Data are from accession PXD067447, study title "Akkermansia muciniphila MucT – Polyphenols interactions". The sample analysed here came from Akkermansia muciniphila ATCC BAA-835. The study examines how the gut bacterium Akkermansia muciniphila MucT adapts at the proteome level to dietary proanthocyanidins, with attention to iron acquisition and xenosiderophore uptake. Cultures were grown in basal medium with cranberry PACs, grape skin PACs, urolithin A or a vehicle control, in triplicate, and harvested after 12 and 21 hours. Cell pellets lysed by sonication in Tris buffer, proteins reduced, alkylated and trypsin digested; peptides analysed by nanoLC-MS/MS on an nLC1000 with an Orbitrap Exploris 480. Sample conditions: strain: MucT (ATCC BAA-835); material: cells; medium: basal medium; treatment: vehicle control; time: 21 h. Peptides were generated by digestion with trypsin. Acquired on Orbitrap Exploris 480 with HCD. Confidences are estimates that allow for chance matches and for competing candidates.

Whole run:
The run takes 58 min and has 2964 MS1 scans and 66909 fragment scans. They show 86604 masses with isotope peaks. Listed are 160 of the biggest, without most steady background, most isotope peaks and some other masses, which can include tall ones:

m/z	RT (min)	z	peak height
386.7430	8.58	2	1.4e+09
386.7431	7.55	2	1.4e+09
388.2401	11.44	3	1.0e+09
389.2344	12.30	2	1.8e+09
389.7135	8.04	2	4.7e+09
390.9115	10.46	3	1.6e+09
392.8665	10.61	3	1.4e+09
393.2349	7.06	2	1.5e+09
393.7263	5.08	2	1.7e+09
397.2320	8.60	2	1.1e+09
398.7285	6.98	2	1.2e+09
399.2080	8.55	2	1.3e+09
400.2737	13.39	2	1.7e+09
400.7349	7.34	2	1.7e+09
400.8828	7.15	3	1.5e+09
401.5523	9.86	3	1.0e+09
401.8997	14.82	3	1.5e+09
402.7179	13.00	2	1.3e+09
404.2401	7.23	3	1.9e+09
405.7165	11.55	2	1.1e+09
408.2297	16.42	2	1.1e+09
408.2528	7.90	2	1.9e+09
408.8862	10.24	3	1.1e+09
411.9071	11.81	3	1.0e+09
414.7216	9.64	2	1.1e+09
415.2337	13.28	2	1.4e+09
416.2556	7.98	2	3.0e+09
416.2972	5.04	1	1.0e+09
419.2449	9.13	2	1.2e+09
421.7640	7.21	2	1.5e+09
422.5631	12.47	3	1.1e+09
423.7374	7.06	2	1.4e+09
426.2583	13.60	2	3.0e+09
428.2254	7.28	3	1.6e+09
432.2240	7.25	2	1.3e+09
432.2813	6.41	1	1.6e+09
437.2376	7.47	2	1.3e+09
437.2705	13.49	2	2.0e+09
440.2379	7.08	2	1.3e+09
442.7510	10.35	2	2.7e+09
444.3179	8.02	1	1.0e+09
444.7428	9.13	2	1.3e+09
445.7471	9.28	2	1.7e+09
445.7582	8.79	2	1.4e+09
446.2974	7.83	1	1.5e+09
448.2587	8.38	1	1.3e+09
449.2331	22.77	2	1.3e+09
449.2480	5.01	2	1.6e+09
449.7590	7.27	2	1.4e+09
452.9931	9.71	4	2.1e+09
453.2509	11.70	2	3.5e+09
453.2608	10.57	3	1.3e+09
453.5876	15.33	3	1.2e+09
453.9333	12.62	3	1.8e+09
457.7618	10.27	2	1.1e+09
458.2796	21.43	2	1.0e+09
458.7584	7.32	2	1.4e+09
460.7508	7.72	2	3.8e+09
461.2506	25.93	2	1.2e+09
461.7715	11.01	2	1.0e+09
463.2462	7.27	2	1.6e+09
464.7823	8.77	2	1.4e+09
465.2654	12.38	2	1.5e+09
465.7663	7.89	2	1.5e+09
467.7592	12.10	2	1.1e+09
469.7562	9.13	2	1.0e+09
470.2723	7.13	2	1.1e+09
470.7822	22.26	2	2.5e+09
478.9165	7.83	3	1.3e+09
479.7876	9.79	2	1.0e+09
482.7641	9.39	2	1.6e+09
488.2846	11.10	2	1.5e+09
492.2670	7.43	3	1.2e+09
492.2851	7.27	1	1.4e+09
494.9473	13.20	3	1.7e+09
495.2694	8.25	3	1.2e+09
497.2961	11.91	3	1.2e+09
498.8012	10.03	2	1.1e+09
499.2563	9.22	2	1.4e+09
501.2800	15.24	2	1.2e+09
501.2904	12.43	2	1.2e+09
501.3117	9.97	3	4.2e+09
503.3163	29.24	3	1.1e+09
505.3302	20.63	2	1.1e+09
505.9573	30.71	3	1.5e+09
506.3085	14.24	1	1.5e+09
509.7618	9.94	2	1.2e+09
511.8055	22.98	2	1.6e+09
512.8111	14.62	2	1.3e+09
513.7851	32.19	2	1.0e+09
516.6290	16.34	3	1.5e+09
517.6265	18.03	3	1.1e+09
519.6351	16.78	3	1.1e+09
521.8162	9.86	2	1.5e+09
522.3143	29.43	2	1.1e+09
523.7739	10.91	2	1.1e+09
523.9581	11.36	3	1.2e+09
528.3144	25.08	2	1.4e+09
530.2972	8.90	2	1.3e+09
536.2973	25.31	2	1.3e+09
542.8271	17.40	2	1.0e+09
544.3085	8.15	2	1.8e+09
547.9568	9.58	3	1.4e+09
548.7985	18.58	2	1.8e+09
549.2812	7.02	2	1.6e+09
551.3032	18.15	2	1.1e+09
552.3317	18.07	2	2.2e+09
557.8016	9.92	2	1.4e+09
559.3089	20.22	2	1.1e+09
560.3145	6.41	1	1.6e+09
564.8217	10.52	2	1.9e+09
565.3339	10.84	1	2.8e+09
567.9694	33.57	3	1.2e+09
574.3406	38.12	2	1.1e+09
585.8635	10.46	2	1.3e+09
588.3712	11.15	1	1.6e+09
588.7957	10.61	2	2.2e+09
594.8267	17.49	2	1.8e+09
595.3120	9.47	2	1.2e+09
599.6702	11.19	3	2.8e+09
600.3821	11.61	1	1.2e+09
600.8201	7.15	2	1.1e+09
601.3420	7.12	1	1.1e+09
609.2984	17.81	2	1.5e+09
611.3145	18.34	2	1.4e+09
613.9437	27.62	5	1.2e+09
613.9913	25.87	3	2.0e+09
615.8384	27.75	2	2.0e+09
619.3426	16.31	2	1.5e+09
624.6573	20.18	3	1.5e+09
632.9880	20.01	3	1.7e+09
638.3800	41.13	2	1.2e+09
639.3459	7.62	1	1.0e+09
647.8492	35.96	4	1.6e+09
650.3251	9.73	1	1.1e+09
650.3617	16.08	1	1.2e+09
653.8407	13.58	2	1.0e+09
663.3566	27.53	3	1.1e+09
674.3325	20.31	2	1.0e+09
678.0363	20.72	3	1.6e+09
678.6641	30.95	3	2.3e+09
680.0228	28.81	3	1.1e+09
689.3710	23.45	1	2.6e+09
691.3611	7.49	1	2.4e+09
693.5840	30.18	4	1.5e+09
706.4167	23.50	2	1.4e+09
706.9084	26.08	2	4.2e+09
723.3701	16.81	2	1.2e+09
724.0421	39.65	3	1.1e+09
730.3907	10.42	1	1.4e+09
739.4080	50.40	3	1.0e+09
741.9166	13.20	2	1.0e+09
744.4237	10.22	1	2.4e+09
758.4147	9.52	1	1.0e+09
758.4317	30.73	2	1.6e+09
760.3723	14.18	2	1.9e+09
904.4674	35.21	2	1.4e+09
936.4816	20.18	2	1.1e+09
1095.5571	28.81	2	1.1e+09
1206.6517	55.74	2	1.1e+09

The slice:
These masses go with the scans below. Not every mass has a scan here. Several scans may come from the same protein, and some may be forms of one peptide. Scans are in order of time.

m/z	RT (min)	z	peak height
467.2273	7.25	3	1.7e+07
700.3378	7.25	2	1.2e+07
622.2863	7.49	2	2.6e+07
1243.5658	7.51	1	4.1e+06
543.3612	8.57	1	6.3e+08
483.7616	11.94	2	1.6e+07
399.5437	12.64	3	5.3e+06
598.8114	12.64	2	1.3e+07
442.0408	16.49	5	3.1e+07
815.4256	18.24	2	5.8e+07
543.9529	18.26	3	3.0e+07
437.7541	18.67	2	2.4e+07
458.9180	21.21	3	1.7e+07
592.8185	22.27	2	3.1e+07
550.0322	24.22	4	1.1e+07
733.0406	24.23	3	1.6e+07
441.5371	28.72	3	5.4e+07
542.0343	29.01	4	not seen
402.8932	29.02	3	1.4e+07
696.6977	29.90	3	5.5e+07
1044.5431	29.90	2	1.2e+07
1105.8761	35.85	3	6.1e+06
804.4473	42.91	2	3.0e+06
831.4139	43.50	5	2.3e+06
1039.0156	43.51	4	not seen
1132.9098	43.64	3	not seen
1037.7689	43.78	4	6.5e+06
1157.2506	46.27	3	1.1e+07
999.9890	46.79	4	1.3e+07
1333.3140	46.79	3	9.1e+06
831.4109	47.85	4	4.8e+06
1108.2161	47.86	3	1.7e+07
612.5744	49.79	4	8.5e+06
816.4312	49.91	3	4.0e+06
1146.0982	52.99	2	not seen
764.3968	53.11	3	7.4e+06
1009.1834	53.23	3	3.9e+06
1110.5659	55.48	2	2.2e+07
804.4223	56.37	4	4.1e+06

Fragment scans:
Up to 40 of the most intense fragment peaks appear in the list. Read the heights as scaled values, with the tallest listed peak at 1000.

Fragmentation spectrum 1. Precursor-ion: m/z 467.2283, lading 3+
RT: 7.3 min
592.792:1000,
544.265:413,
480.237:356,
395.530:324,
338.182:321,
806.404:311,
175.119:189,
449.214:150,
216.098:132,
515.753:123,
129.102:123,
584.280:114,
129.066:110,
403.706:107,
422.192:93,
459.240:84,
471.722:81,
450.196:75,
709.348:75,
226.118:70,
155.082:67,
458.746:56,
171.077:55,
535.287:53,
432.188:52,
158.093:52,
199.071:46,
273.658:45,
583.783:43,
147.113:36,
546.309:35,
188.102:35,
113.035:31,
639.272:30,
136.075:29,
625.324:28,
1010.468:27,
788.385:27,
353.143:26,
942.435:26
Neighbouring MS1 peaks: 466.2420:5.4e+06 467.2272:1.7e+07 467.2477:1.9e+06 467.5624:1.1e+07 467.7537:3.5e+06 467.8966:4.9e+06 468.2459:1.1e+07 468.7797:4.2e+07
Fragment assignments:
- int. GA, 129.07
- int. PG, 155.08
- y1-NH3, 158.09
- y1, 175.12
- a2, 188.10
- b2-NH3, 199.07
- b2, 216.10
- int. PGA, 226.12
- y4++, 273.66
- b4-NH3, 353.14
- y11+++, 395.53
- y8-NH3++, 471.72
- y8++, 480.24
- y9++, 515.75
- y10++, 544.27
- y4, 546.31
- y11-H2O++, 583.78
- y11-NH3++, 584.28
- y11++, 592.79
- y8-NH3, 942.44
Best match: TNPGAPNSDNTRR
Probability: 99%
Protein: Argininosuccinate lyase (argH, B2UQD9)

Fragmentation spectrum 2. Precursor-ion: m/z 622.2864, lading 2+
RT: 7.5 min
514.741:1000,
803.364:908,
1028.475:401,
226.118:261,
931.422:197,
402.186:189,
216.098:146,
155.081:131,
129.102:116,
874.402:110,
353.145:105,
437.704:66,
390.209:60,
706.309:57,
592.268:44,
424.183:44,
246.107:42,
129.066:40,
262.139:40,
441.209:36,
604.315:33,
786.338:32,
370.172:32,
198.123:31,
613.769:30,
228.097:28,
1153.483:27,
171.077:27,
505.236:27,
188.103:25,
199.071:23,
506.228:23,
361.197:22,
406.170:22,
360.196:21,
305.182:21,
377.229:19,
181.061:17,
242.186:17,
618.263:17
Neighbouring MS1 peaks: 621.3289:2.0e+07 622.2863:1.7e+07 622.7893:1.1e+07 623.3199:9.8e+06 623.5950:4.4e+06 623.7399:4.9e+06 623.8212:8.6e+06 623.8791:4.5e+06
Compared with scan 1, the neutral mass is about 156.10 Da lighter. Recurring here: scan 1's b2. Shifted by that mass, divided by the ion's charge: that scan's y4 to 390.21 (y3 here), y8++ to 402.19 (y7++ here), y9++ to 437.70 (y8++ here), y11++ to 514.74 (y10++ here).
Fragment assignments:
- int. GA, 129.07
- int. PG, 155.08
- a2, 188.10
- b2-NH3, 199.07
- b2, 216.10
- int. PGA, 226.12
- b4-NH3, 353.15
- b4, 370.17
- y3, 390.21
- y7++, 402.19
- b5-NH3, 424.18
- y8++, 437.70
- b5, 441.21
- y4, 505.24
- y10-NH3++, 506.23
- y10++, 514.74
- y5, 592.27
- prec-NH3++, 613.77
- y6, 706.31
- y7-NH3, 786.34
- y7, 803.36
- y8, 874.40
- y9, 931.42
- y10, 1028.48
Best match: TNPGAPNSDNTR
Probability: 99%
Protein: Argininosuccinate lyase (argH, B2UQD9)

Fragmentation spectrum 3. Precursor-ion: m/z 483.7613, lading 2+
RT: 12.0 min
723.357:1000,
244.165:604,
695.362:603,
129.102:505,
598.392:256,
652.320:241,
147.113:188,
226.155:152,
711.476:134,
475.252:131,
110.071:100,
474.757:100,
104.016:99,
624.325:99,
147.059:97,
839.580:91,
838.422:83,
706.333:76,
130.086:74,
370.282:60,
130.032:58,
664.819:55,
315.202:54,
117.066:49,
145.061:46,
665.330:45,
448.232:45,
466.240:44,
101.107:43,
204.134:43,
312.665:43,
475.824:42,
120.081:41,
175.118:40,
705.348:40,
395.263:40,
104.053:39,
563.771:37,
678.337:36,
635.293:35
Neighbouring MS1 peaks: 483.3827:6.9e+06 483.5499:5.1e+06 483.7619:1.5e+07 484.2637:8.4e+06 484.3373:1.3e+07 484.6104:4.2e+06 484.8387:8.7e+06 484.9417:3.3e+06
Fragment assignments:
- imm. K, 101.11
- imm. F, 120.08
- y1-H2O, 129.10
- y1-NH3, 130.09
- y1, 147.11
- y2-H2O, 226.16
- y2, 244.17
- y3, 315.20
- b3, 448.23
- prec-H2O++, 474.76
- prec-NH3++, 475.25
- a5, 624.33
- b5-NH3, 635.29
- b5, 652.32
- y6-NH3, 665.33
- a6, 695.36
- b6-H2O, 705.35
- b6-NH3, 706.33
- b6, 723.36
Best match: QRYGFAPK
Probability: 99%
Protein: Alpha-N-acetylglucosaminidase (Amuc_1220, B2URG0)

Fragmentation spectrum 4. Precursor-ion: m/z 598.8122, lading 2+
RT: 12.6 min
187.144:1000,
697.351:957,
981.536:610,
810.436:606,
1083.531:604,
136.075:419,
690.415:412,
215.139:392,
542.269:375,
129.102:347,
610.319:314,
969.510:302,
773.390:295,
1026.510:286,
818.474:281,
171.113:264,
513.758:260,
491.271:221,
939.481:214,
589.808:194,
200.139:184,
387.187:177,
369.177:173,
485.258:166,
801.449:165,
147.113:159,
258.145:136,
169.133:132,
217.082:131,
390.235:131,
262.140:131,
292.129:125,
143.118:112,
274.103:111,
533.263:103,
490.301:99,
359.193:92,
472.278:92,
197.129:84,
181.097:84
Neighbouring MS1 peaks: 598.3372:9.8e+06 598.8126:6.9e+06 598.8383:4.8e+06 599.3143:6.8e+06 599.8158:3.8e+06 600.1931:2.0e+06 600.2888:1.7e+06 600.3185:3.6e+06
Fragment assignments:
- y1-H2O, 129.10
- imm. Y, 136.08
- a2, 143.12
- y1, 147.11
- b2, 171.11
- int. SE, 217.08
- b3, 258.15
- y2, 262.14
- int. GSE, 274.10
- a4, 359.19
- b4-H2O, 369.18
- b4, 387.19
- y3, 390.24
- y9++, 513.76
- y10-H2O++, 533.26
- y10++, 542.27
- prec-H2O++, 589.81
- y5, 610.32
- y6, 697.35
- y7, 810.44
- y8, 939.48
- y9, 1026.51
- y10, 1083.53
Best match: LGSELSGYKDK
Probability: 99%
Protein: Alpha-N-acetylglucosaminidase (Amuc_1220, B2URG0)
Another precursor seems to contribute: TLYQSINTKK [z=2] - b2 215.14, y4 490.30, y6 690.42, y7 818.47, y8 981.54

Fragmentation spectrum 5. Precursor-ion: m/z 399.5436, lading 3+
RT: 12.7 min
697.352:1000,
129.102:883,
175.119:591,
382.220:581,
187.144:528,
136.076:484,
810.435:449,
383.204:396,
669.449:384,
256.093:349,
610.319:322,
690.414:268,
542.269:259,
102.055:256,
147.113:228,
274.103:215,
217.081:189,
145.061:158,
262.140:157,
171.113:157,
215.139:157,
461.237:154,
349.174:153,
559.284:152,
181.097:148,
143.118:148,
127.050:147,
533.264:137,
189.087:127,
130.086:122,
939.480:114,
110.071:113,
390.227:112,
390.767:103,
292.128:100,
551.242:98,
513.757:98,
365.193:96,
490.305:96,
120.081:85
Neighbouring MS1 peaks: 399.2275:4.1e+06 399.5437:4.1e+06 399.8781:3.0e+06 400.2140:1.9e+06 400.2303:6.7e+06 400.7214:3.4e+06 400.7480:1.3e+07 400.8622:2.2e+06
Same neutral mass as scan 4, in a different charge state and at about the same time. Shared peaks include scan 4's y1, y2, y5, y6, y7, y8, y9++ and y10++.
Fragment assignments:
- imm. E, 102.06
- y1-H2O, 129.10
- y1-NH3, 130.09
- imm. Y, 136.08
- a2, 143.12
- y1, 147.11
- b2, 171.11
- int. GSE-H2O, 256.09
- y2, 262.14
- int. GSE, 274.10
- y8-H2O++, 461.24
- y9++, 513.76
- y10-H2O++, 533.26
- y10++, 542.27
- y5, 610.32
- y6, 697.35
- y7, 810.44
- y8, 939.48
Best match: LGSELSGYKDK
Probability: 99%
Protein: Alpha-N-acetylglucosaminidase (Amuc_1220, B2URG0)

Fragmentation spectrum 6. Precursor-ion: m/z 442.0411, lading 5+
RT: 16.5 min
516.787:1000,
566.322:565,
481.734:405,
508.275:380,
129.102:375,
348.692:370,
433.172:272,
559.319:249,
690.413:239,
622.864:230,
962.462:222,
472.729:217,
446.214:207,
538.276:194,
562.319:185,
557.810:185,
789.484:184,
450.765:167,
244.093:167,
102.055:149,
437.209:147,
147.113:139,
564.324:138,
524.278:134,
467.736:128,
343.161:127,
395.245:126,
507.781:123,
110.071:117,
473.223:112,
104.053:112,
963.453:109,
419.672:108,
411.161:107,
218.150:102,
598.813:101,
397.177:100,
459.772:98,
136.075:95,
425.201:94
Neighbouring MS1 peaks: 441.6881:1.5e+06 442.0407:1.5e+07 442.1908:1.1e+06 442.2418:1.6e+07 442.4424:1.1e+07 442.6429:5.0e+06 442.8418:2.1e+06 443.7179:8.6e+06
Fragment assignments: nothing assigned
Best match: not identified

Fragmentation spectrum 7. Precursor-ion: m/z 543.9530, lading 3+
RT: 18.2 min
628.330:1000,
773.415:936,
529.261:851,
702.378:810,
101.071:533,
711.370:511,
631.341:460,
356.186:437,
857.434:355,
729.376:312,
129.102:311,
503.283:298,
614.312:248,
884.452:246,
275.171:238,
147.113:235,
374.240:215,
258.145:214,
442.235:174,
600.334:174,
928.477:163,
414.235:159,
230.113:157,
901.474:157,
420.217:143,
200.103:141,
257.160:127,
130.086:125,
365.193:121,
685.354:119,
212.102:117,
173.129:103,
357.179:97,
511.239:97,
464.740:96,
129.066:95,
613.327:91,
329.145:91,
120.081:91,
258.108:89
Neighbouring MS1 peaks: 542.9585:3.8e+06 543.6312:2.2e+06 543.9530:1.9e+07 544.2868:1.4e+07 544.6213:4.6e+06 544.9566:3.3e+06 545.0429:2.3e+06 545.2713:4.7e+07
Fragment assignments:
- imm. Q, 101.07
- y1-H2O, 129.10
- y1-NH3, 130.09
- y1, 147.11
- int. QA, 200.10
- int. TQ-H2O, 212.10
- int. TQ, 230.11
- y2-H2O, 257.16
- int. QE, 258.11
- y2-NH3, 258.15
- y2, 275.17
- int. AQE, 329.15
- b7-H2O++, 356.19
- int. QEV, 357.18
- b7++, 365.19
- y3, 374.24
- b4, 414.24
- b8-H2O++, 420.22
- y8-H2O++, 442.24
- b9++, 464.74
- y4, 503.28
- b5, 529.26
- a6, 600.33
- y5-H2O, 613.33
- y5-NH3, 614.31
- b6, 628.33
- y5, 631.34
- y6-NH3, 685.35
- y6, 702.38
- b7-H2O, 711.37
- b7, 729.38
- y7, 773.42
- b8, 857.43
- y8-NH3, 884.45
- y8, 901.47
- b9, 928.48
Best match: KGDIDVTQAAQEVQK
Probability: 99%
Protein: Alpha-N-acetylglucosaminidase (Amuc_1220, B2URG0)

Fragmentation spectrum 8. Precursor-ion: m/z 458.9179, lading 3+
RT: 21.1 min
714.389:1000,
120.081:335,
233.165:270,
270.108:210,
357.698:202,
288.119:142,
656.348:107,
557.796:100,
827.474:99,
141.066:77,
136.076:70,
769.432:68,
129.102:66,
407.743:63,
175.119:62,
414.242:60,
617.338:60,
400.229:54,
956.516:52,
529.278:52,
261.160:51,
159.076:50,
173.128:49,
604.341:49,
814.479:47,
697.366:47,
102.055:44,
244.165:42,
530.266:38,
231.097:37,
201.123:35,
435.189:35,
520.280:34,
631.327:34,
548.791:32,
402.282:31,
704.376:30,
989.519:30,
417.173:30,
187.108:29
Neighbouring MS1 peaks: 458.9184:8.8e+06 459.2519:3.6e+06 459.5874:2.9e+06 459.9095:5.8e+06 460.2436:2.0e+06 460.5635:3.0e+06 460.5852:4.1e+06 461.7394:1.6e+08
Fragment assignments:
- imm. F, 120.08
- y1-H2O, 129.10
- y2, 261.16
- y4-NH3, 414.24
Best match: GAVSFSLNPALGNK
Probability: 60%
Other candidates: something unlisted, probability 40%
Protein: a variant or close relative of Alpha-N-acetylglucosaminidase (Amuc_1220, B2URG0), if the peptide is right

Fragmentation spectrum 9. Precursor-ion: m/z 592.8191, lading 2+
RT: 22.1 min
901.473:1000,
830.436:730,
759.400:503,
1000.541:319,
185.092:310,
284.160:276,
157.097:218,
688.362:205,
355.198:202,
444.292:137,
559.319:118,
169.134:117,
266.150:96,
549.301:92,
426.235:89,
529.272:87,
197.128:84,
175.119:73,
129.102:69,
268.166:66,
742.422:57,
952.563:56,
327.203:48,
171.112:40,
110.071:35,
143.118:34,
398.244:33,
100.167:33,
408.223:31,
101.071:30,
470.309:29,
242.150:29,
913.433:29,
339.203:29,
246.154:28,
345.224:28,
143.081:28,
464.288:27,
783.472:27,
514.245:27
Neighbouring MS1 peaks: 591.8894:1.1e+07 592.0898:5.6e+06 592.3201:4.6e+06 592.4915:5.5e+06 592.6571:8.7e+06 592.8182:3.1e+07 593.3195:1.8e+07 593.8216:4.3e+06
Fragment assignments:
- int. AA, 143.08
- int. VA-CO, 143.12
- a2, 157.10
- int. PV-CO, 169.13
- int. VA, 171.11
- y1, 175.12
- b2, 185.09
- int. PV, 197.13
- int. VAA, 242.15
- y2, 246.15
- b3-H2O, 266.15
- int. PVA, 268.17
- b3, 284.16
- a4, 327.20
- int. PVAA, 339.20
- y3, 345.22
- b4, 355.20
- b5-H2O, 408.22
- b5, 426.24
- y4, 444.29
- y11++, 549.30
- y5, 559.32
- y6, 688.36
- y7, 759.40
- y8, 830.44
- y9, 901.47
- y10, 1000.54
Best match: SPVAAAEDVVAR
Probability: 99%
Protein: Alpha-N-acetylglucosaminidase (Amuc_1220, B2URG0)

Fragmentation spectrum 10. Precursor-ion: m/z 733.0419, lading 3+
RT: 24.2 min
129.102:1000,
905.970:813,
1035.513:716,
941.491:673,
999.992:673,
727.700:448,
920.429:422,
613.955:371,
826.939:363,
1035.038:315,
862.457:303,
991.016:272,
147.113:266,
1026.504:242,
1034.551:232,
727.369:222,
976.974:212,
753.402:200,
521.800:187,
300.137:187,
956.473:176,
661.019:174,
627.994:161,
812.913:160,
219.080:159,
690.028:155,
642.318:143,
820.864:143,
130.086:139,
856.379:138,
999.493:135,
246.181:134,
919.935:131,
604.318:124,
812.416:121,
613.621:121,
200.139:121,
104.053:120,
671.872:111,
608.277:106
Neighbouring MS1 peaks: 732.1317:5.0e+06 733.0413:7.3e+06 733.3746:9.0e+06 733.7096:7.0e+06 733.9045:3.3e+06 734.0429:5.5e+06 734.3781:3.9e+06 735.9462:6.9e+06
Fragment assignments:
- y1-H2O, 129.10
- y1-NH3, 130.09
- y1, 147.11
- b2, 200.14
- y2, 246.18
- prec-NH3+++, 727.37
- prec-NH3+++ isotope, 727.70
- y14++, 812.42
- y14++ isotope, 812.91
- b16++, 919.94
- y17++, 999.49
- y18-NH3++, 1026.50
Best match: KASTWSSGERYYHLGDIVK
Probability: 90%
Protein: Alpha-N-acetylglucosaminidase (Amuc_1220, B2URG0)

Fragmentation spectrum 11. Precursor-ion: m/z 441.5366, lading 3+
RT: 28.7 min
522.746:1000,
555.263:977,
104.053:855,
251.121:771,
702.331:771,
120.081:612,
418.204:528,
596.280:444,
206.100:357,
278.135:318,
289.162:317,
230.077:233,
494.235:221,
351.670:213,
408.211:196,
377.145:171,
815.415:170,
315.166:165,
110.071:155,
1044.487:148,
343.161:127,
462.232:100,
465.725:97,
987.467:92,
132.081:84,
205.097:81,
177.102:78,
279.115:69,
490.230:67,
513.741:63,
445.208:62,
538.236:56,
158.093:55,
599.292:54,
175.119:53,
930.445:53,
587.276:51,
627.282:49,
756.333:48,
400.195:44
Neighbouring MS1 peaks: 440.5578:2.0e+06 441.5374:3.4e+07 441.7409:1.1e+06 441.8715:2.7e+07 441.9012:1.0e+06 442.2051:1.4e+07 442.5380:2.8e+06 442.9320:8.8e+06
Fragment assignments:
- imm. M, 104.05
- imm. H, 110.07
- imm. F, 120.08
- y1-NH3, 158.09
- y1, 175.12
- int. FG-CO, 177.10
- int. FG, 205.10
- int. GGD, 230.08
- a2, 251.12
- y5++, 278.14
- b2, 279.12
- y3, 289.16
- int. GGDL, 343.16
- y6++, 351.67
- int. FGGD, 377.15
- y4-H2O, 400.20
- y7++, 408.21
- y4, 418.20
- y8++, 465.73
- y9++, 494.24
- y10-H2O++, 513.74
- y10++, 522.75
- y5-NH3, 538.24
- y5, 555.26
- y11-H2O++, 587.28
- y11++, 596.28
- y6, 702.33
- y7, 815.42
- y8, 930.45
- y9, 987.47
- y10, 1044.49
Best match: MFGGDLFHEGGR
Probability: 99%
Protein: Alpha-N-acetylglucosaminidase (Amuc_1220, B2URG0)

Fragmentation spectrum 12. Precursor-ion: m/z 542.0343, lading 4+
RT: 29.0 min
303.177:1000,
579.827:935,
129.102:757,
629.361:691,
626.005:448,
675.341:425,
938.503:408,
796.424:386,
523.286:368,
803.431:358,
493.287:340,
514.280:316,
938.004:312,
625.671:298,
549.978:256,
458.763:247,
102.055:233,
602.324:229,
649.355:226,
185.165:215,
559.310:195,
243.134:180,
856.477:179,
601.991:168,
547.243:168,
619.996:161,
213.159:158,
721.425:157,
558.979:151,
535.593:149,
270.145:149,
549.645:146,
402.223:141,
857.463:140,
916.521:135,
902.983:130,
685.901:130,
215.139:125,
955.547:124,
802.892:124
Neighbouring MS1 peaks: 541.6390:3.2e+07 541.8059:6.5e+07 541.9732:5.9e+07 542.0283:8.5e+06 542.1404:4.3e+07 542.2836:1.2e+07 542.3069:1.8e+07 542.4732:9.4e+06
Fragment assignments:
- imm. E, 102.06
- y15+++, 535.59
- y15++, 802.89
Best match: KVYGIPGKMFGGDLFHEGGR
Probability: 55%
Other candidates: something unlisted, probability 45%
Protein: Alpha-N-acetylglucosaminidase (Amuc_1220, B2URG0), if the peptide is right

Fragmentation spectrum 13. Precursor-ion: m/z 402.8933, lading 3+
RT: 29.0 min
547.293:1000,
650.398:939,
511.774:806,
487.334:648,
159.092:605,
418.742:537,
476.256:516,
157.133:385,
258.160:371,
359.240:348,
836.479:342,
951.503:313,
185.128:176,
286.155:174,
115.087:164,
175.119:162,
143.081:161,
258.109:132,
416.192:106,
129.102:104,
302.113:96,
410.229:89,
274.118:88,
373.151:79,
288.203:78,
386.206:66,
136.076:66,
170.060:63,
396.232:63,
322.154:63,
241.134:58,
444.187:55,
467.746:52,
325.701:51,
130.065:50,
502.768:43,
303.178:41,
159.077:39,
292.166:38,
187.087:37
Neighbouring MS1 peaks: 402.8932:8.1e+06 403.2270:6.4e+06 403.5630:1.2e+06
Fragment assignments:
- int. AA-CO, 115.09
- imm. Y, 136.08
- int. AA, 143.08
- a2, 157.13
- imm. W, 159.09
- y1, 175.12
- b2, 185.13
- int. AAD, 258.11
- int. DW-CO, 274.12
- y2, 288.20
- int. YK, 292.17
- int. DW, 302.11
- y5++, 325.70
- y3, 359.24
- int. ADW, 373.15
- y6-NH3++, 410.23
- y6++, 418.74
- int. AADW, 444.19
- y7-NH3++, 467.75
- y7++, 476.26
- y4, 487.33
- y8-H2O++, 502.77
- y8++, 511.77
- y9++, 547.29
- y5, 650.40
- y6, 836.48
- y7, 951.50
Best match: LAADWYKALR
Probability: 99%
Protein: Alpha-N-acetylglucosaminidase (Amuc_1220, B2URG0)

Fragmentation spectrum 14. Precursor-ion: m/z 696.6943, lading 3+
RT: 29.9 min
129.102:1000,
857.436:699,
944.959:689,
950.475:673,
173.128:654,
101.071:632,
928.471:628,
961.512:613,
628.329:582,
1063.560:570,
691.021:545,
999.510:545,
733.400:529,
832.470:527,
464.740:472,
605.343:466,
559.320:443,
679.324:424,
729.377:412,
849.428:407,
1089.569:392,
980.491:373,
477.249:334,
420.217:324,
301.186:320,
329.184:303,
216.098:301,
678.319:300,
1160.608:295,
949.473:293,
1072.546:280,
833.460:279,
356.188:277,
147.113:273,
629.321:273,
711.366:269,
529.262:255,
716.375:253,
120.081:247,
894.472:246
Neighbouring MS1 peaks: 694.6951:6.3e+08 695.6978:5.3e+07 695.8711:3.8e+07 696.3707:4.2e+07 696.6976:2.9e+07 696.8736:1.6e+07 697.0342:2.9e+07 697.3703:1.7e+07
Against scan 7, this peptide measures about 458.22 Da heavier. Recurring here: scan 7's b5, b6, b7, b8, b9, b9++ and y1. Moved by the same mass: scan 7's y2 to 733.40 (y6 here), y3 to 832.47 (y7 here), y4 to 961.51 (y8 here), y5 to 1089.57 (y9 here), y6 to 1160.61 (y10 here).
Fragment assignments:
- imm. Q, 101.07
- y1-H2O, 129.10
- y1, 147.11
- int. VTQ, 329.18
- b7-H2O++, 356.19
- b8-H2O++, 420.22
- b9++, 464.74
- y4, 477.25
- b5, 529.26
- y5, 605.34
- b6, 628.33
- prec-NH3+++, 691.02
- b7-H2O, 711.37
- y6-NH3, 716.38
- b7, 729.38
- y6, 733.40
- y7, 832.47
- b8, 857.44
- y16++, 894.47
- b9, 928.47
- y8, 961.51
- y18++, 980.49
- b10, 999.51
- y9-NH3, 1072.55
- y9, 1089.57
- y10, 1160.61
Best match: KGDIDVTQAAQEVQKAMQK
Probability: 99%
Protein: Alpha-N-acetylglucosaminidase (Amuc_1220, B2URG0)

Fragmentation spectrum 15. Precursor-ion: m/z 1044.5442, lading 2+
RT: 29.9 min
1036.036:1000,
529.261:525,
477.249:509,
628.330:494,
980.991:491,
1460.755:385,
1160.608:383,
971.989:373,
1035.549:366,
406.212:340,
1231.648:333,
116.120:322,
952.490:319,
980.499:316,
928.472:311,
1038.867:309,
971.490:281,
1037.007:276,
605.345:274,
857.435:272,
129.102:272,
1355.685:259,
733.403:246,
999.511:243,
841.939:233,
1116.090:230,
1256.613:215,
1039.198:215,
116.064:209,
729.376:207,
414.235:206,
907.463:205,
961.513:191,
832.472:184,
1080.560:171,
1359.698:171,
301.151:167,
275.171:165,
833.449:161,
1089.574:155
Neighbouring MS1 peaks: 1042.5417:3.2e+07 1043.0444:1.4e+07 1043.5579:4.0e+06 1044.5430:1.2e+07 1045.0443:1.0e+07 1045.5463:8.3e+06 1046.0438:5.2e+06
Same neutral mass as scan 14, in a different charge state and at about the same time. The peaks in common include scan 14's y4, y5, y6, y7, y8, y9, y10 and y18++.
Fragment assignments:
- y1-H2O, 129.10
- y2, 275.17
- b3, 301.15
- y3, 406.21
- b4, 414.24
- y4, 477.25
- b5, 529.26
- y5, 605.35
- b6, 628.33
- b7, 729.38
- y6, 733.40
- y7, 832.47
- b16++, 841.94
- b8, 857.44
- b17++, 907.46
- b9, 928.47
- y8, 961.51
- b18++, 971.49
- y18-NH3++, 971.99
- y18++, 980.50
- b10, 999.51
- prec-NH3++, 1036.04
- y9, 1089.57
- y10, 1160.61
- y11, 1231.65
- b12, 1256.61
- b13, 1355.69
- y12, 1359.70
- y13, 1460.76
Best match: KGDIDVTQAAQEVQKAMQK
Probability: 99%
Protein: Alpha-N-acetylglucosaminidase (Amuc_1220, B2URG0)

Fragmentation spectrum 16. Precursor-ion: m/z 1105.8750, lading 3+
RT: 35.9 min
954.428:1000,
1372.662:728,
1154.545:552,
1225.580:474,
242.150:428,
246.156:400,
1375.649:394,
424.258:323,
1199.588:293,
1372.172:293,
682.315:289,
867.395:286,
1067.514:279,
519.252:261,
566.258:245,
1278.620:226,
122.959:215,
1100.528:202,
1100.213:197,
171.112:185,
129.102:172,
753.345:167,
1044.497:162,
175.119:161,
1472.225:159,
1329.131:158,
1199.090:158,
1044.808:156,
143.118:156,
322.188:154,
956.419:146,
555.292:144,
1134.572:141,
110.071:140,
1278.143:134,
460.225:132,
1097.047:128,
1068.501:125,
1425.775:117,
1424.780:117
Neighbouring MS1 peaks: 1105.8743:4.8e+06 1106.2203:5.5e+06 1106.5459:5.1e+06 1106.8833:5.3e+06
Fragment assignments:
- a2, 143.12
- b2, 171.11
- y1, 175.12
- b3, 242.15
- y2, 246.16
- b5, 460.23
- y5, 519.25
- b6-H2O, 555.29
- y6, 682.32
- y8, 867.40
- y9, 954.43
- y10, 1067.51
- y11, 1154.55
- y22++, 1199.09
- y22++ isotope, 1199.59
- y12, 1225.58
- y26++, 1372.17
- y13, 1372.66
- y28++, 1472.23
Best match: AVAMSISTGTPLNKLSDEQFASISNAYGTDAR
Probability: 99%
Protein: Argininosuccinate lyase (argH, B2UQD9)

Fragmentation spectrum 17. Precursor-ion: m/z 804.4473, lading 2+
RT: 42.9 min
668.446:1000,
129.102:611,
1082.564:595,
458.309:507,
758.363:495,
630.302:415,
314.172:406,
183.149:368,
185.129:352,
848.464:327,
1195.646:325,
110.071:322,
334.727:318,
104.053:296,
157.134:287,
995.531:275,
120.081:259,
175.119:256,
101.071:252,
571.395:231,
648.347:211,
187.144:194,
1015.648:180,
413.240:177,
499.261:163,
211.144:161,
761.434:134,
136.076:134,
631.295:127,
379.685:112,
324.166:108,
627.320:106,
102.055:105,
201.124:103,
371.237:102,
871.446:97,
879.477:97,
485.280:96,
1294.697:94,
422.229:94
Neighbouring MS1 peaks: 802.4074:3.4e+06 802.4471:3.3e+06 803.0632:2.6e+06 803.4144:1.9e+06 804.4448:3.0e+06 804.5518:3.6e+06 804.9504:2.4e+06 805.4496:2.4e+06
Fragment assignments:
- imm. E, 102.06
- imm. F, 120.08
- imm. Y, 136.08
- a2, 157.13
- y1, 175.12
- b2, 185.13
- b3, 314.17
- y3, 371.24
- b4, 413.24
- y4, 485.28
- y5, 648.35
- y6, 761.43
- y7, 848.46
- y8, 995.53
- y9, 1082.56
- y10, 1195.65
Best match: ALEVLSFSIYNPVR
Probability: 99%
Protein: Alpha-N-acetylglucosaminidase (Amuc_1220, B2URG0)

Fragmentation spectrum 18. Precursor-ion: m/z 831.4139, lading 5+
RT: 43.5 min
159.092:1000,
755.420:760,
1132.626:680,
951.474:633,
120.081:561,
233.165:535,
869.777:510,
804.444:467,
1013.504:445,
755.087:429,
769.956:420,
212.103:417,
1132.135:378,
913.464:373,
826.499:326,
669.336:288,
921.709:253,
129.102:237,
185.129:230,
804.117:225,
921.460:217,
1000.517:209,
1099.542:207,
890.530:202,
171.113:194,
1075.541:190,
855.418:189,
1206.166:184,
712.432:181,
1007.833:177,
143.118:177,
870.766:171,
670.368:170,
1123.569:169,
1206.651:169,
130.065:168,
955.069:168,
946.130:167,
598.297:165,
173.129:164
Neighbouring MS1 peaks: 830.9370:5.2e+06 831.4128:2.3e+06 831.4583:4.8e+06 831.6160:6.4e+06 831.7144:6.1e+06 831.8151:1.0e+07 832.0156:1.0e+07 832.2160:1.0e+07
Fragment assignments:
- imm. F, 120.08
- imm. W, 159.09
- int. GGP, 212.10
- a2, 233.17
- y24+++, 869.78
- y25+++, 913.46
- y26+++, 951.47
- y18++, 1000.52
- y27+++, 1013.50
- y28+++, 1075.54
Best match: FIPNPAFAAWWNMGNLEGHGGPLSQQQINKMAQMGRR
Probability: 60%
Other candidates: something unlisted, probability 40%
Protein: Alpha-N-acetylglucosaminidase (Amuc_1220, B2URG0), if the peptide is right

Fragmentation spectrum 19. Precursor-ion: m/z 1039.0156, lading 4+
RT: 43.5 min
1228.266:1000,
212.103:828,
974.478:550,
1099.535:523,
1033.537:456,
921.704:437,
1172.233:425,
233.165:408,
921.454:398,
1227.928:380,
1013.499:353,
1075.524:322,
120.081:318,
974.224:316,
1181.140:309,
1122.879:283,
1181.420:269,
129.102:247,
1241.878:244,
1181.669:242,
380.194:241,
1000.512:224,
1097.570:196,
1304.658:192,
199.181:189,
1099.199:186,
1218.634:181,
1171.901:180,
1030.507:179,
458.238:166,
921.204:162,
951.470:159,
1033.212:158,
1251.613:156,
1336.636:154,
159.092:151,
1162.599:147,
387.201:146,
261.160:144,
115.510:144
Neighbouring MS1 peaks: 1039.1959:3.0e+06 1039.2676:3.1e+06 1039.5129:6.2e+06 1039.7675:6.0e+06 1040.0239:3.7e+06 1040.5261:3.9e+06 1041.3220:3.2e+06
Fragment assignments:
- imm. F, 120.08
- imm. W, 159.09
- int. GGP, 212.10
- a2, 233.17
- b2, 261.16
- int. PNPA, 380.19
- int. PAFA, 387.20
- int. PAFAA, 458.24
- y26+++, 951.47
- y18++, 1000.51
- y27+++, 1013.50
- y28+++, 1075.52
- y20++, 1097.57
- y29+++, 1099.20
- y29+++ isotope, 1099.54
- y30+++, 1122.88
- y31+++, 1171.90
- y31+++ isotope, 1172.23
- y22++, 1218.63
- y33+++, 1227.93
- y33+++ isotope, 1228.27
Best match: FIPNPAFAAWWNMGNLEGHGGPLSQQQINKMAQMGRR
Probability: 90%
Protein: Alpha-N-acetylglucosaminidase (Amuc_1220, B2URG0)

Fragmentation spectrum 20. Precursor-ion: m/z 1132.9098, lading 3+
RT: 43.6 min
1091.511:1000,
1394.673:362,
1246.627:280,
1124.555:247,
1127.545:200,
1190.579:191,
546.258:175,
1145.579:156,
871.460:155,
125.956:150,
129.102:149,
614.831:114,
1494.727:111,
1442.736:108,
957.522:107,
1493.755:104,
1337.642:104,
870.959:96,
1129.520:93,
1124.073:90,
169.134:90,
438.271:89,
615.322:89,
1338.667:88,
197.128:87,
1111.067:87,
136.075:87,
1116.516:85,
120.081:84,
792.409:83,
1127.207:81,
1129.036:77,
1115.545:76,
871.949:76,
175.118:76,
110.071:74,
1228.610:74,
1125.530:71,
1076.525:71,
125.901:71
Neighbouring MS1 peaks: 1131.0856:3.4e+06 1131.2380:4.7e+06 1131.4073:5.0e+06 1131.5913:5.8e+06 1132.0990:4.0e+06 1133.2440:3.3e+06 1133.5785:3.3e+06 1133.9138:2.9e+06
Fragment assignments:
- imm. F, 120.08
- imm. Y, 136.08
- int. PV-CO, 169.13
- y1, 175.12
- int. PV, 197.13
- int. PVLQ, 438.27
- y9++, 546.26
- y6, 792.41
- b16++, 870.96
- b16++ isotope, 871.46
- b8, 957.52
- y9, 1091.51
- b10, 1145.58
- y10, 1190.58
- b11-H2O, 1228.61
- b11, 1246.63
- y11, 1337.64
- y12, 1394.67
- b13, 1442.74
- y13, 1493.76
Best match: IVSRMEQLGMTPVLQGYVGFVPSDFQENVR
Probability: 90%
Protein: Alpha-N-acetylglucosaminidase (Amuc_1220, B2URG0)

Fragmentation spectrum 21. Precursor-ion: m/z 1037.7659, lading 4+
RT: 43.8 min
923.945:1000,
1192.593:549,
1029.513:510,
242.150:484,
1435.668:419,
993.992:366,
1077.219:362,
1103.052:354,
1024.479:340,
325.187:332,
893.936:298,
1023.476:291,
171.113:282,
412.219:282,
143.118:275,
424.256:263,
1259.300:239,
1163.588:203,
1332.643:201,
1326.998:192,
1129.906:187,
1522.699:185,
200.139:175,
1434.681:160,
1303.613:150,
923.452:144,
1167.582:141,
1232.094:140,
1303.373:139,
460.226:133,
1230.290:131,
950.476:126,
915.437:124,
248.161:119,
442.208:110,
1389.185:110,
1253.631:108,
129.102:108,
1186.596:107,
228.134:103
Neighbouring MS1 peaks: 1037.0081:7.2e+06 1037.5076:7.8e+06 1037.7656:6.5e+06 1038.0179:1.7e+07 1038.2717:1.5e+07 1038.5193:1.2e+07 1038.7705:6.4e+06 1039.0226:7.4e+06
Relative to scan 16, the neutral mass is about 832.43 Da heavier. Shared peaks include that scan's b2, b3 and b5.
Fragment assignments:
- y1-H2O, 129.10
- a2, 143.12
- b2, 171.11
- b3, 242.15
- y2, 248.16
- b5-H2O, 442.21
- b5, 460.23
- y16++, 893.94
- y17++, 950.48
- y18++, 993.99
- y19++, 1029.51
- y29+++, 1077.22
- y20++, 1103.05
- y31+++, 1129.91
- y32+++, 1163.59
- y33+++, 1192.59
- y34+++, 1230.29
- y35+++, 1259.30
- y24++, 1332.64
- y25++, 1389.19
Best match: AVAMSISTGTPLNKLSDEQFASISNAYGTDARDVFELTK
Probability: 90%
Protein: Argininosuccinate lyase (argH, B2UQD9)
Another precursor seems to contribute: NIPVQSPQWPAMFAMAER [z=2] - b2 228.13, b3 325.19, b4 424.26, y9 1023.48, y12 1434.68

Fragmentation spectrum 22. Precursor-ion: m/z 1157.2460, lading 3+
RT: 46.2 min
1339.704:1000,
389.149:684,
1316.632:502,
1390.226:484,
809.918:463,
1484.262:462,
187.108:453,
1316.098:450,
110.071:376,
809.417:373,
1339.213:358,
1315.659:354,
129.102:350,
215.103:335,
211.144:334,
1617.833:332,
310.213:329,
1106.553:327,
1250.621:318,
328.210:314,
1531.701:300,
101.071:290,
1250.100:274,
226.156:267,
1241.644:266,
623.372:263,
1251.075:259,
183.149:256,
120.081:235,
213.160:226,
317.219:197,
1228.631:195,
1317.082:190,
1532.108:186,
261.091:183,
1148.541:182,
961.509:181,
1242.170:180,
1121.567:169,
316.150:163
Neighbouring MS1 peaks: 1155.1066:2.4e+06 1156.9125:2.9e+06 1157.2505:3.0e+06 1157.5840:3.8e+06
Fragment assignments:
- imm. Q, 101.07
- imm. F, 120.08
- y1-H2O, 129.10
- b2, 261.09
- int. PVL, 310.21
- y3, 317.22
- b3, 389.15
- y14++, 809.42
- y14++ isotope, 809.92
- y22++, 1241.64
- y24++, 1339.70
- y25++, 1390.23
- y27++, 1484.26
- b14-NH3, 1531.70
- y14, 1617.83
Best match: MEQLGMTPVLQ[+0.9840]GYVGFVPSDFQENVRIDGLK picked at isotope +1
Probability: 85%
Other candidates: something unlisted, probability 15%
Protein: Alpha-N-acetylglucosaminidase (Amuc_1220, B2URG0)

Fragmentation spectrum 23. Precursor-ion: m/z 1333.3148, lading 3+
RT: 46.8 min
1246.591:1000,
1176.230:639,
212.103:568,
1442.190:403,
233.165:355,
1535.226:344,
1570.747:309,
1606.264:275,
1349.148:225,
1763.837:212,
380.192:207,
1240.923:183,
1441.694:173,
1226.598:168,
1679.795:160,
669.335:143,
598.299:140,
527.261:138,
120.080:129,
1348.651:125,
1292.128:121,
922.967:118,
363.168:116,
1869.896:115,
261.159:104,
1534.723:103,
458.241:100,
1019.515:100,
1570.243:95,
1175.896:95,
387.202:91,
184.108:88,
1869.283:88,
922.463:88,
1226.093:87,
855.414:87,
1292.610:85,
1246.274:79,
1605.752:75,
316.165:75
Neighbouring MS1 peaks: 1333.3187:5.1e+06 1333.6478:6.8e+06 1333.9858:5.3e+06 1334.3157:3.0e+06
Fragment assignments:
- imm. F, 120.08
- int. GGP, 212.10
- a2, 233.17
- b2, 261.16
- int. PAF, 316.17
- int. PNPA, 380.19
- int. PAFA, 387.20
- int. PAFAA, 458.24
- int. PNPAF, 527.26
- int. PNPAFA, 598.30
- y17++, 922.97
- y23++, 1226.60
- y34+++, 1246.59
- y24++, 1292.13
- y25++, 1349.15
- y26++, 1442.19
- y27++, 1535.23
- y28++, 1570.75
- y29++, 1606.26
- y30++, 1679.80
- y32++, 1763.84
Best match: FIPNPAFAAWWNMGNLEGHGGPLSQQQIDKMAQMGR
Probability: 90%
Protein: Alpha-N-acetylglucosaminidase (Amuc_1220, B2URG0) (or a close relative)

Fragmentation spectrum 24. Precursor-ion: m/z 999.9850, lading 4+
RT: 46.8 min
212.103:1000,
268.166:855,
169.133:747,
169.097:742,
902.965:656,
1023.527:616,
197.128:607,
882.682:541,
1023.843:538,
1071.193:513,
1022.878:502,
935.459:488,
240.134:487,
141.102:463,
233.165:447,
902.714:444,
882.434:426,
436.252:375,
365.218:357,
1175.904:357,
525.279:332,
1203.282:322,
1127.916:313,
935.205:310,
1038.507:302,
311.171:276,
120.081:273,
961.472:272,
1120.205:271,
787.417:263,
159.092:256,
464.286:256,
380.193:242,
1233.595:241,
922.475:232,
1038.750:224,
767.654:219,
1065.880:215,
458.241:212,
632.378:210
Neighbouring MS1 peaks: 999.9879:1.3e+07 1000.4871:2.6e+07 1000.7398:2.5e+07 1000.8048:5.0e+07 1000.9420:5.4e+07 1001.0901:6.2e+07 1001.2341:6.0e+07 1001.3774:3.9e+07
Fragment assignments:
- imm. F, 120.08
- imm. W, 159.09
- a2, 233.17
- b7, 787.42
- y17++, 922.48
- y8, 935.46
- y26+++, 961.47
- y32+++, 1175.90
Best match: FIPNPAFAAWWNMGNLEGHGGPLSQQQINKMAQMGR
Probability: 60%
Other candidates: something unlisted, probability 40%
Protein: Alpha-N-acetylglucosaminidase (Amuc_1220, B2URG0), if the peptide is right

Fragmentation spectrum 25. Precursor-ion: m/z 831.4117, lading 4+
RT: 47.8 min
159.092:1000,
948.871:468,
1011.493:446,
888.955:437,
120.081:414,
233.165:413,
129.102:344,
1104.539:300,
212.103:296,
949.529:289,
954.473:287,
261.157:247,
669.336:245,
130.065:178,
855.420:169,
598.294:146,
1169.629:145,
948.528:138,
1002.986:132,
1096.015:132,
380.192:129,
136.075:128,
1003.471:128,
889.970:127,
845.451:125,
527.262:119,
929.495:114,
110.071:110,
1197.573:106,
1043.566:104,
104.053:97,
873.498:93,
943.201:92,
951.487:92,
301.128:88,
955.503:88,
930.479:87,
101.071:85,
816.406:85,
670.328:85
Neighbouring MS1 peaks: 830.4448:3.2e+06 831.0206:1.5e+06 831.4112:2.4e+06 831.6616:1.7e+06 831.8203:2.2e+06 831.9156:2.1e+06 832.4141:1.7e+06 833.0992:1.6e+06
Fragment assignments:
- imm. Q, 101.07
- imm. M, 104.05
- imm. H, 110.07
- imm. F, 120.08
- y1-H2O, 129.10
- imm. W, 159.09
- int. PN, 212.10
- a2, 233.17
- b2, 261.16
- int. WN, 301.13
- int. PNPA, 380.19
- int. PNPAF, 527.26
- y7, 845.45
- y17++, 888.96
- b9, 929.50
- y18++, 954.47
- y19-NH3++, 1002.99
- y19++, 1011.49
- y20-NH3++, 1096.02
- y20++, 1104.54
- y11, 1169.63
- y21++, 1197.57
Best match: FIPNPAFAAWWNMGNLEGHGGPLSQQQINK
Probability: 90%
Protein: Alpha-N-acetylglucosaminidase (Amuc_1220, B2URG0)

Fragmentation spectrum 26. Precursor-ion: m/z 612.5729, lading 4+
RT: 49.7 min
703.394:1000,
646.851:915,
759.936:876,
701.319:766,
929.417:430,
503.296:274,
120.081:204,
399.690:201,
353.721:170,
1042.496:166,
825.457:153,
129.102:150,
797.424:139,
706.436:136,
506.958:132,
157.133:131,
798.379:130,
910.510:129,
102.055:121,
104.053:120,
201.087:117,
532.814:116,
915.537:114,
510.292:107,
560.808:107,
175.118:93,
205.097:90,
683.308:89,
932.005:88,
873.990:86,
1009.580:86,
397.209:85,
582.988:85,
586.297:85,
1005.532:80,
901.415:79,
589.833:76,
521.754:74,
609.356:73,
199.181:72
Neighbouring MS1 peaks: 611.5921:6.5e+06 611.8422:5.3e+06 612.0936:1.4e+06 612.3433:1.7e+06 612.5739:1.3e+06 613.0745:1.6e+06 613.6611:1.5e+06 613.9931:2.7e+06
Fragment assignments:
- imm. E, 102.06
- imm. M, 104.05
- y1, 175.12
- int. EA, 201.09
- y5++, 353.72
- b8++, 399.69
- y8++, 503.30
- y13+++, 506.96
- b10++, 521.75
- y9++, 560.81
- y15+++, 582.99
- b6, 586.30
- y11++, 646.85
- b7-H2O, 683.31
- b7, 701.32
- y12++, 703.39
- y5, 706.44
- y13++, 759.94
- b8, 798.38
- y14++, 825.46
- y15++, 873.99
- a9, 901.42
- b9, 929.42
- b10, 1042.50
Best match: AREAASDPMLLATDLADYLVRR
Probability: 90%
Protein: Argininosuccinate lyase (argH, B2UQD9)

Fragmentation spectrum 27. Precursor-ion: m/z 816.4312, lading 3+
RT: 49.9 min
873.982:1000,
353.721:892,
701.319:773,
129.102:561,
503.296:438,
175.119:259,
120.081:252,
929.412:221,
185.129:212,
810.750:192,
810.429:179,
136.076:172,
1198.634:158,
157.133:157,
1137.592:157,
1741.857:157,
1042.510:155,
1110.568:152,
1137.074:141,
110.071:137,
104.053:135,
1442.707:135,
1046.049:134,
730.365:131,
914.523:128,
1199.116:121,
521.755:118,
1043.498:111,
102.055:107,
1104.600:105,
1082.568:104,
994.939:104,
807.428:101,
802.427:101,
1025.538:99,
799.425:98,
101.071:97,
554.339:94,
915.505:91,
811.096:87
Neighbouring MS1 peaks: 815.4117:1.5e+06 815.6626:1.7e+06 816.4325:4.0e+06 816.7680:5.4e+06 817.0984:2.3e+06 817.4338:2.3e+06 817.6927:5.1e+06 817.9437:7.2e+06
The same neutral mass as scan 26, in a different charge state and at about the same time. Shared peaks include that scan's b7, b9, b10, b10++, y1, y5++, y8++ and y15++.
Fragment assignments:
- imm. E, 102.06
- imm. M, 104.05
- imm. Y, 136.08
- int. LA-CO, 157.13
- y1, 175.12
- int. LA, 185.13
- y5++, 353.72
- y8++, 503.30
- b10++, 521.76
- b7, 701.32
- prec-H2O+++, 810.43
- prec-NH3+++, 810.75
- y15++, 873.98
- b9, 929.41
- b10, 1042.51
- y19++, 1046.05
- y20++, 1110.57
- b21++, 1137.07
- b11-H2O, 1137.59
- b14, 1442.71
- b17, 1741.86
Best match: AREAASDPMLLATDLADYLVRR
Probability: 90%
Protein: Argininosuccinate lyase (argH, B2UQD9)

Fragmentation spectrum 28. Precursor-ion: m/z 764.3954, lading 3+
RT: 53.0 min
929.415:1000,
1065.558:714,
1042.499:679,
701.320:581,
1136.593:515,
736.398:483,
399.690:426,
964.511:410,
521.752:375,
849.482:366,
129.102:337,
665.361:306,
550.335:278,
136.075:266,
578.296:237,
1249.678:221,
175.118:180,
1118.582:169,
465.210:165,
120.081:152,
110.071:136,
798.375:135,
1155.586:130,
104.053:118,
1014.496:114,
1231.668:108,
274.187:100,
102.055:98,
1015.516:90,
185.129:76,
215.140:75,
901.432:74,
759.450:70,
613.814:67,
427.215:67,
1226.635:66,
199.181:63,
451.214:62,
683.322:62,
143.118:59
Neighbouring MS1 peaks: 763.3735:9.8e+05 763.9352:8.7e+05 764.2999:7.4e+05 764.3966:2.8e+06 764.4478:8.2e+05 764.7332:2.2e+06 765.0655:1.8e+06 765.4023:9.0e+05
Against scan 26, the neutral mass is about 156.10 Da lighter. The peaks in common include scan 26's b7, b8, b8++, b9, b10, b10++ and y1. Shifted by that mass: scan 26's y5 to 550.34 (y4 here).
Fragment assignments:
- imm. E, 102.06
- imm. M, 104.05
- imm. Y, 136.08
- y1, 175.12
- int. LA, 185.13
- y2, 274.19
- b8++, 399.69
- b9++, 465.21
- b10++, 521.75
- y4, 550.34
- b11++, 578.30
- b12++, 613.81
- y5, 665.36
- b7, 701.32
- y6, 736.40
- b8, 798.38
- y7, 849.48
- b9, 929.42
- y8, 964.51
- b10, 1042.50
- y9, 1065.56
- y10-H2O, 1118.58
- y10, 1136.59
- b11, 1155.59
- y11-H2O, 1231.67
- y11, 1249.68
Best match: AREAASDPMLLATDLADYLVR
Probability: 99%
Protein: Argininosuccinate lyase (argH, B2UQD9)

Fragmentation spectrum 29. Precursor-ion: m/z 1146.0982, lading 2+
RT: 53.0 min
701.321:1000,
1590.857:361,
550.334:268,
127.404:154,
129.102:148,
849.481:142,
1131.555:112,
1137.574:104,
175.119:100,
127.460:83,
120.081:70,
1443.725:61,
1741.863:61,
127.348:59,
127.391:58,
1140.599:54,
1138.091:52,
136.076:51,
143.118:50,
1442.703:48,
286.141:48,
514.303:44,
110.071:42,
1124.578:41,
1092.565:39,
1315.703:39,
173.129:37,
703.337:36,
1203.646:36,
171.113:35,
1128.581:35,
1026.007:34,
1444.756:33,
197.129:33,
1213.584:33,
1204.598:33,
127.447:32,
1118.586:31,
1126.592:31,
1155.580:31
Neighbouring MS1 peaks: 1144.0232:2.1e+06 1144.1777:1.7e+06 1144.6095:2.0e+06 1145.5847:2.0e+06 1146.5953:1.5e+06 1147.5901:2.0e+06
The same neutral mass as scan 28, in a different charge state and at about the same time. Shared peaks include scan 28's b7, b11, y1, y4 and y7.
Fragment assignments:
- imm. Y, 136.08
- y1, 175.12
- y4, 550.33
- b7, 701.32
- y7, 849.48
- y10-H2O, 1118.59
- prec-NH3++, 1137.57
- b11, 1155.58
- b14, 1442.70
- y14, 1590.86
Best match: AREAASDPMLLATDLADYLVR
Probability: 90%
Protein: Argininosuccinate lyase (argH, B2UQD9)

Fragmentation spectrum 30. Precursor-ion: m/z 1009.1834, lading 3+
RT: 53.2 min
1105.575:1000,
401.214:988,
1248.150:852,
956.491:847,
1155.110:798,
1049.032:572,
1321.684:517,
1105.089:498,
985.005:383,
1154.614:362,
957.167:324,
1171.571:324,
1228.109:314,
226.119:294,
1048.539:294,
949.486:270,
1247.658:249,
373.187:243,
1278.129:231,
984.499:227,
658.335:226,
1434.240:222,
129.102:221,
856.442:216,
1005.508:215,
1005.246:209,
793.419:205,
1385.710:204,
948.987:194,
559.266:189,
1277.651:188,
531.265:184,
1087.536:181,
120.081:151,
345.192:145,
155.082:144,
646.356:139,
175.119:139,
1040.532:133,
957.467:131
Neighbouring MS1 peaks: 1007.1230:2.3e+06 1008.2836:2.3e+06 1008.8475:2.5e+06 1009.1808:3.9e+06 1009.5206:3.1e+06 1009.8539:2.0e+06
Fragment assignments:
- imm. F, 120.08
- int. PG, 155.08
- y1, 175.12
- int. PGA, 226.12
- y3, 401.21
- b6, 531.27
- y16++, 856.44
- b18++, 949.49
- y26+++, 956.49
- y18++, 985.01
- b10-NH3, 1040.53
- y19++, 1049.03
- y20++, 1105.58
- y21++, 1155.11
- y22++, 1248.15
- y23++, 1321.68
- y25++, 1385.71
- y26++, 1434.24
Best match: ASPGAFWVIQAWGGN[+0.9840]PTRELLSGLDPER
Probability: 65%
Other candidates: something unlisted, probability 35%
Protein: Alpha-N-acetylglucosaminidase (Amuc_1220, B2URG0), if the peptide is right

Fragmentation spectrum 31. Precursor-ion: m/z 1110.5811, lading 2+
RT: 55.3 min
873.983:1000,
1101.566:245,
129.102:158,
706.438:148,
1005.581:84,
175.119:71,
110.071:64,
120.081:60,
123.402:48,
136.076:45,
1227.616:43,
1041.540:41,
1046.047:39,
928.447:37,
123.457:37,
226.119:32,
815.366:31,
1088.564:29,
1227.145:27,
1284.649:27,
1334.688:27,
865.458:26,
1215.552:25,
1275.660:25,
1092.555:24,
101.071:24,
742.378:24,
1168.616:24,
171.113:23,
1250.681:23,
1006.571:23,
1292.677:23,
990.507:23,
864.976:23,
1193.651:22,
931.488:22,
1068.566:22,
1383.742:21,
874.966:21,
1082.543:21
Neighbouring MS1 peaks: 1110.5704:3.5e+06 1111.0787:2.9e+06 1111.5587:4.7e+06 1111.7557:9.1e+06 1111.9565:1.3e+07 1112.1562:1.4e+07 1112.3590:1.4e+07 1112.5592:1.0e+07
Against scan 26, the neutral mass is about 227.11 Da lighter. Recurring here: scan 26's y1, y5 and y15++. Moved by the same mass: scan 26's b10 to 815.37 (b8 here).
Fragment assignments:
- imm. Y, 136.08
- y1, 175.12
- y5, 706.44
- b8, 815.37
- y15-H2O++, 864.98
- y15-NH3++, 865.46
- y15++, 873.98
- b9, 928.45
- y16++, 931.49
- y8, 1005.58
- y19++, 1046.05
- prec-H2O++, 1101.57
- b12, 1215.55
- y11-NH3, 1275.66
- y11, 1292.68
Best match: EAASDPMLLATDLADYLVRR
Probability: 90%
Protein: Argininosuccinate lyase (argH, B2UQD9)

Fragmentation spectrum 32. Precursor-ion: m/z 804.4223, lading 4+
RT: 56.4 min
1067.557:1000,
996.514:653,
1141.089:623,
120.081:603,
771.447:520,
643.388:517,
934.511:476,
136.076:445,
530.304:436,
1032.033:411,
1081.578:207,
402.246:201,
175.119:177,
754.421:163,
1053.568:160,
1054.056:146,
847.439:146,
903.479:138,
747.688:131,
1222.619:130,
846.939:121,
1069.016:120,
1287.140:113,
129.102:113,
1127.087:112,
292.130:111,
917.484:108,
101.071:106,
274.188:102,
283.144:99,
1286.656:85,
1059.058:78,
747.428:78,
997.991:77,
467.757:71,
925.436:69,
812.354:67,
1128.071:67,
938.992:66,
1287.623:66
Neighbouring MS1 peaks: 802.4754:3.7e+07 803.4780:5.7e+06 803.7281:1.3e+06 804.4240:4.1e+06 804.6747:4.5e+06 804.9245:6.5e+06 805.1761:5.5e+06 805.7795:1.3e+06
Fragment assignments:
- imm. Q, 101.07
- imm. F, 120.08
- imm. Y, 136.08
- y1, 175.12
- y2, 274.19
- int. YQ, 292.13
- y3, 402.25
- y7++, 467.76
- y4, 530.30
- y5, 643.39
- y6-NH3, 754.42
- y6, 771.45
- b6, 812.35
- b14++, 846.94
- b14++ isotope, 847.44
- b15++, 903.48
- y7-NH3, 917.48
- b7, 925.44
- y7, 934.51
- b16++, 938.99
- b17++, 996.51
- b18++, 1032.03
- b19++, 1067.56
- y8, 1081.58
- b20++, 1141.09
- b21++, 1222.62
- b22++, 1286.66
Best match: ETFRYDLVDVVRQALADAAFYQLQQVR
Probability: 99%
Protein: Alpha-N-acetylglucosaminidase (Amuc_1220, B2URG0)

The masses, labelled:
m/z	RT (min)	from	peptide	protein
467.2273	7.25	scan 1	TNPGAPNSDNTRR	argH
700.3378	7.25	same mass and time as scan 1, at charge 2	TNPGAPNSDNTRR	argH
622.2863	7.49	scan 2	TNPGAPNSDNTR	argH
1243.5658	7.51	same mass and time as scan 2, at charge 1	TNPGAPNSDNTR	argH
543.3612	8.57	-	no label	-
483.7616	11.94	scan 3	QRYGFAPK	Alpha-N-acetylglucosaminidase (B2URG0)
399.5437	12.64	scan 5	LGSELSGYKDK	Alpha-N-acetylglucosaminidase (B2URG0)
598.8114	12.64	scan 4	LGSELSGYKDK	Alpha-N-acetylglucosaminidase (B2URG0)
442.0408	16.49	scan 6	no label	-
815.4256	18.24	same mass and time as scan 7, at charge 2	KGDIDVTQAAQEVQK	Alpha-N-acetylglucosaminidase (B2URG0)
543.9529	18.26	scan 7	KGDIDVTQAAQEVQK	Alpha-N-acetylglucosaminidase (B2URG0)
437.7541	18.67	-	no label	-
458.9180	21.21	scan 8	GAVSFSLNPALGNK (uncertain)	a variant or close relative of Alpha-N-acetylglucosaminidase (B2URG0), if the peptide is right
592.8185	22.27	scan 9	SPVAAAEDVVAR	Alpha-N-acetylglucosaminidase (B2URG0)
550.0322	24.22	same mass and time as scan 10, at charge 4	KASTWSSGERYYHLGDIVK	Alpha-N-acetylglucosaminidase (B2URG0)
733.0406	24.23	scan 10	KASTWSSGERYYHLGDIVK	Alpha-N-acetylglucosaminidase (B2URG0)
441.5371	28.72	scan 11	MFGGDLFHEGGR	Alpha-N-acetylglucosaminidase (B2URG0)
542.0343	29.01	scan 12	KVYGIPGKMFGGDLFHEGGR (uncertain)	Alpha-N-acetylglucosaminidase (B2URG0), if the peptide is right
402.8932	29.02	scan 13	LAADWYKALR	Alpha-N-acetylglucosaminidase (B2URG0)
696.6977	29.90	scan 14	KGDIDVTQAAQEVQKAMQK	Alpha-N-acetylglucosaminidase (B2URG0)
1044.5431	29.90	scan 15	KGDIDVTQAAQEVQKAMQK	Alpha-N-acetylglucosaminidase (B2URG0)
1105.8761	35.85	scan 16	AVAMSISTGTPLNKLSDEQFASISNAYGTDAR	argH
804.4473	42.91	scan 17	ALEVLSFSIYNPVR	Alpha-N-acetylglucosaminidase (B2URG0)
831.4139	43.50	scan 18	FIPNPAFAAWWNMGNLEGHGGPLSQQQINKMAQMGRR (uncertain)	Alpha-N-acetylglucosaminidase (B2URG0), if the peptide is right
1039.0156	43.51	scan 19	FIPNPAFAAWWNMGNLEGHGGPLSQQQINKMAQMGRR	Alpha-N-acetylglucosaminidase (B2URG0)
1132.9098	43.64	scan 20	IVSRMEQLGMTPVLQGYVGFVPSDFQENVR	Alpha-N-acetylglucosaminidase (B2URG0)
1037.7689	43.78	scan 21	AVAMSISTGTPLNKLSDEQFASISNAYGTDARDVFELTK	argH
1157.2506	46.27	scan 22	MEQLGMTPVLQ[+0.9840]GYVGFVPSDFQENVRIDGLK picked at isotope +1	Alpha-N-acetylglucosaminidase (B2URG0)
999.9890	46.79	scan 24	FIPNPAFAAWWNMGNLEGHGGPLSQQQINKMAQMGR (uncertain)	Alpha-N-acetylglucosaminidase (B2URG0), if the peptide is right
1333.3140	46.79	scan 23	FIPNPAFAAWWNMGNLEGHGGPLSQQQIDKMAQMGR	Alpha-N-acetylglucosaminidase (B2URG0) (or a close relative)
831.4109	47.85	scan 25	FIPNPAFAAWWNMGNLEGHGGPLSQQQINK	Alpha-N-acetylglucosaminidase (B2URG0)
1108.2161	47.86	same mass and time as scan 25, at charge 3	FIPNPAFAAWWNMGNLEGHGGPLSQQQINK	Alpha-N-acetylglucosaminidase (B2URG0)
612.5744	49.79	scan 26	AREAASDPMLLATDLADYLVRR	argH
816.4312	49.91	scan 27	AREAASDPMLLATDLADYLVRR	argH
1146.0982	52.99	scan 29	AREAASDPMLLATDLADYLVR	argH
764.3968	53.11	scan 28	AREAASDPMLLATDLADYLVR	argH
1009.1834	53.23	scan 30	ASPGAFWVIQAWGGN[+0.9840]PTRELLSGLDPER (uncertain)	Alpha-N-acetylglucosaminidase (B2URG0), if the peptide is right
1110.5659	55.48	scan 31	EAASDPMLLATDLADYLVRR	argH
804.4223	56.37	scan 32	ETFRYDLVDVVRQALADAAFYQLQQVR	Alpha-N-acetylglucosaminidase (B2URG0)

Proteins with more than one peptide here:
- Scans 1, 2, 16, 21, 26, 27, 28, 29 and 31: 7 peptides of Argininosuccinate lyase (argH, B2UQD9). These scans cover residues 356-377, 391-429 and 435-447 of its 458 residues.
- Scans 3, 4, 5, 7, 9, 10, 11, 13, 14, 15, 17, 19, 20, 22, 23, 25 and 32: 15 peptides of Alpha-N-acetylglucosaminidase (Amuc_1220, B2URG0). These scans cover residues 28-39, 186-257, 283-292, 301-331, 408-418, 462-469, 474-487, 507-525 and 544-570 of its 852 residues. 1 of the peptides could also come from a close relative. Scans 8, 12, 18, 24 and 30 may belong here too.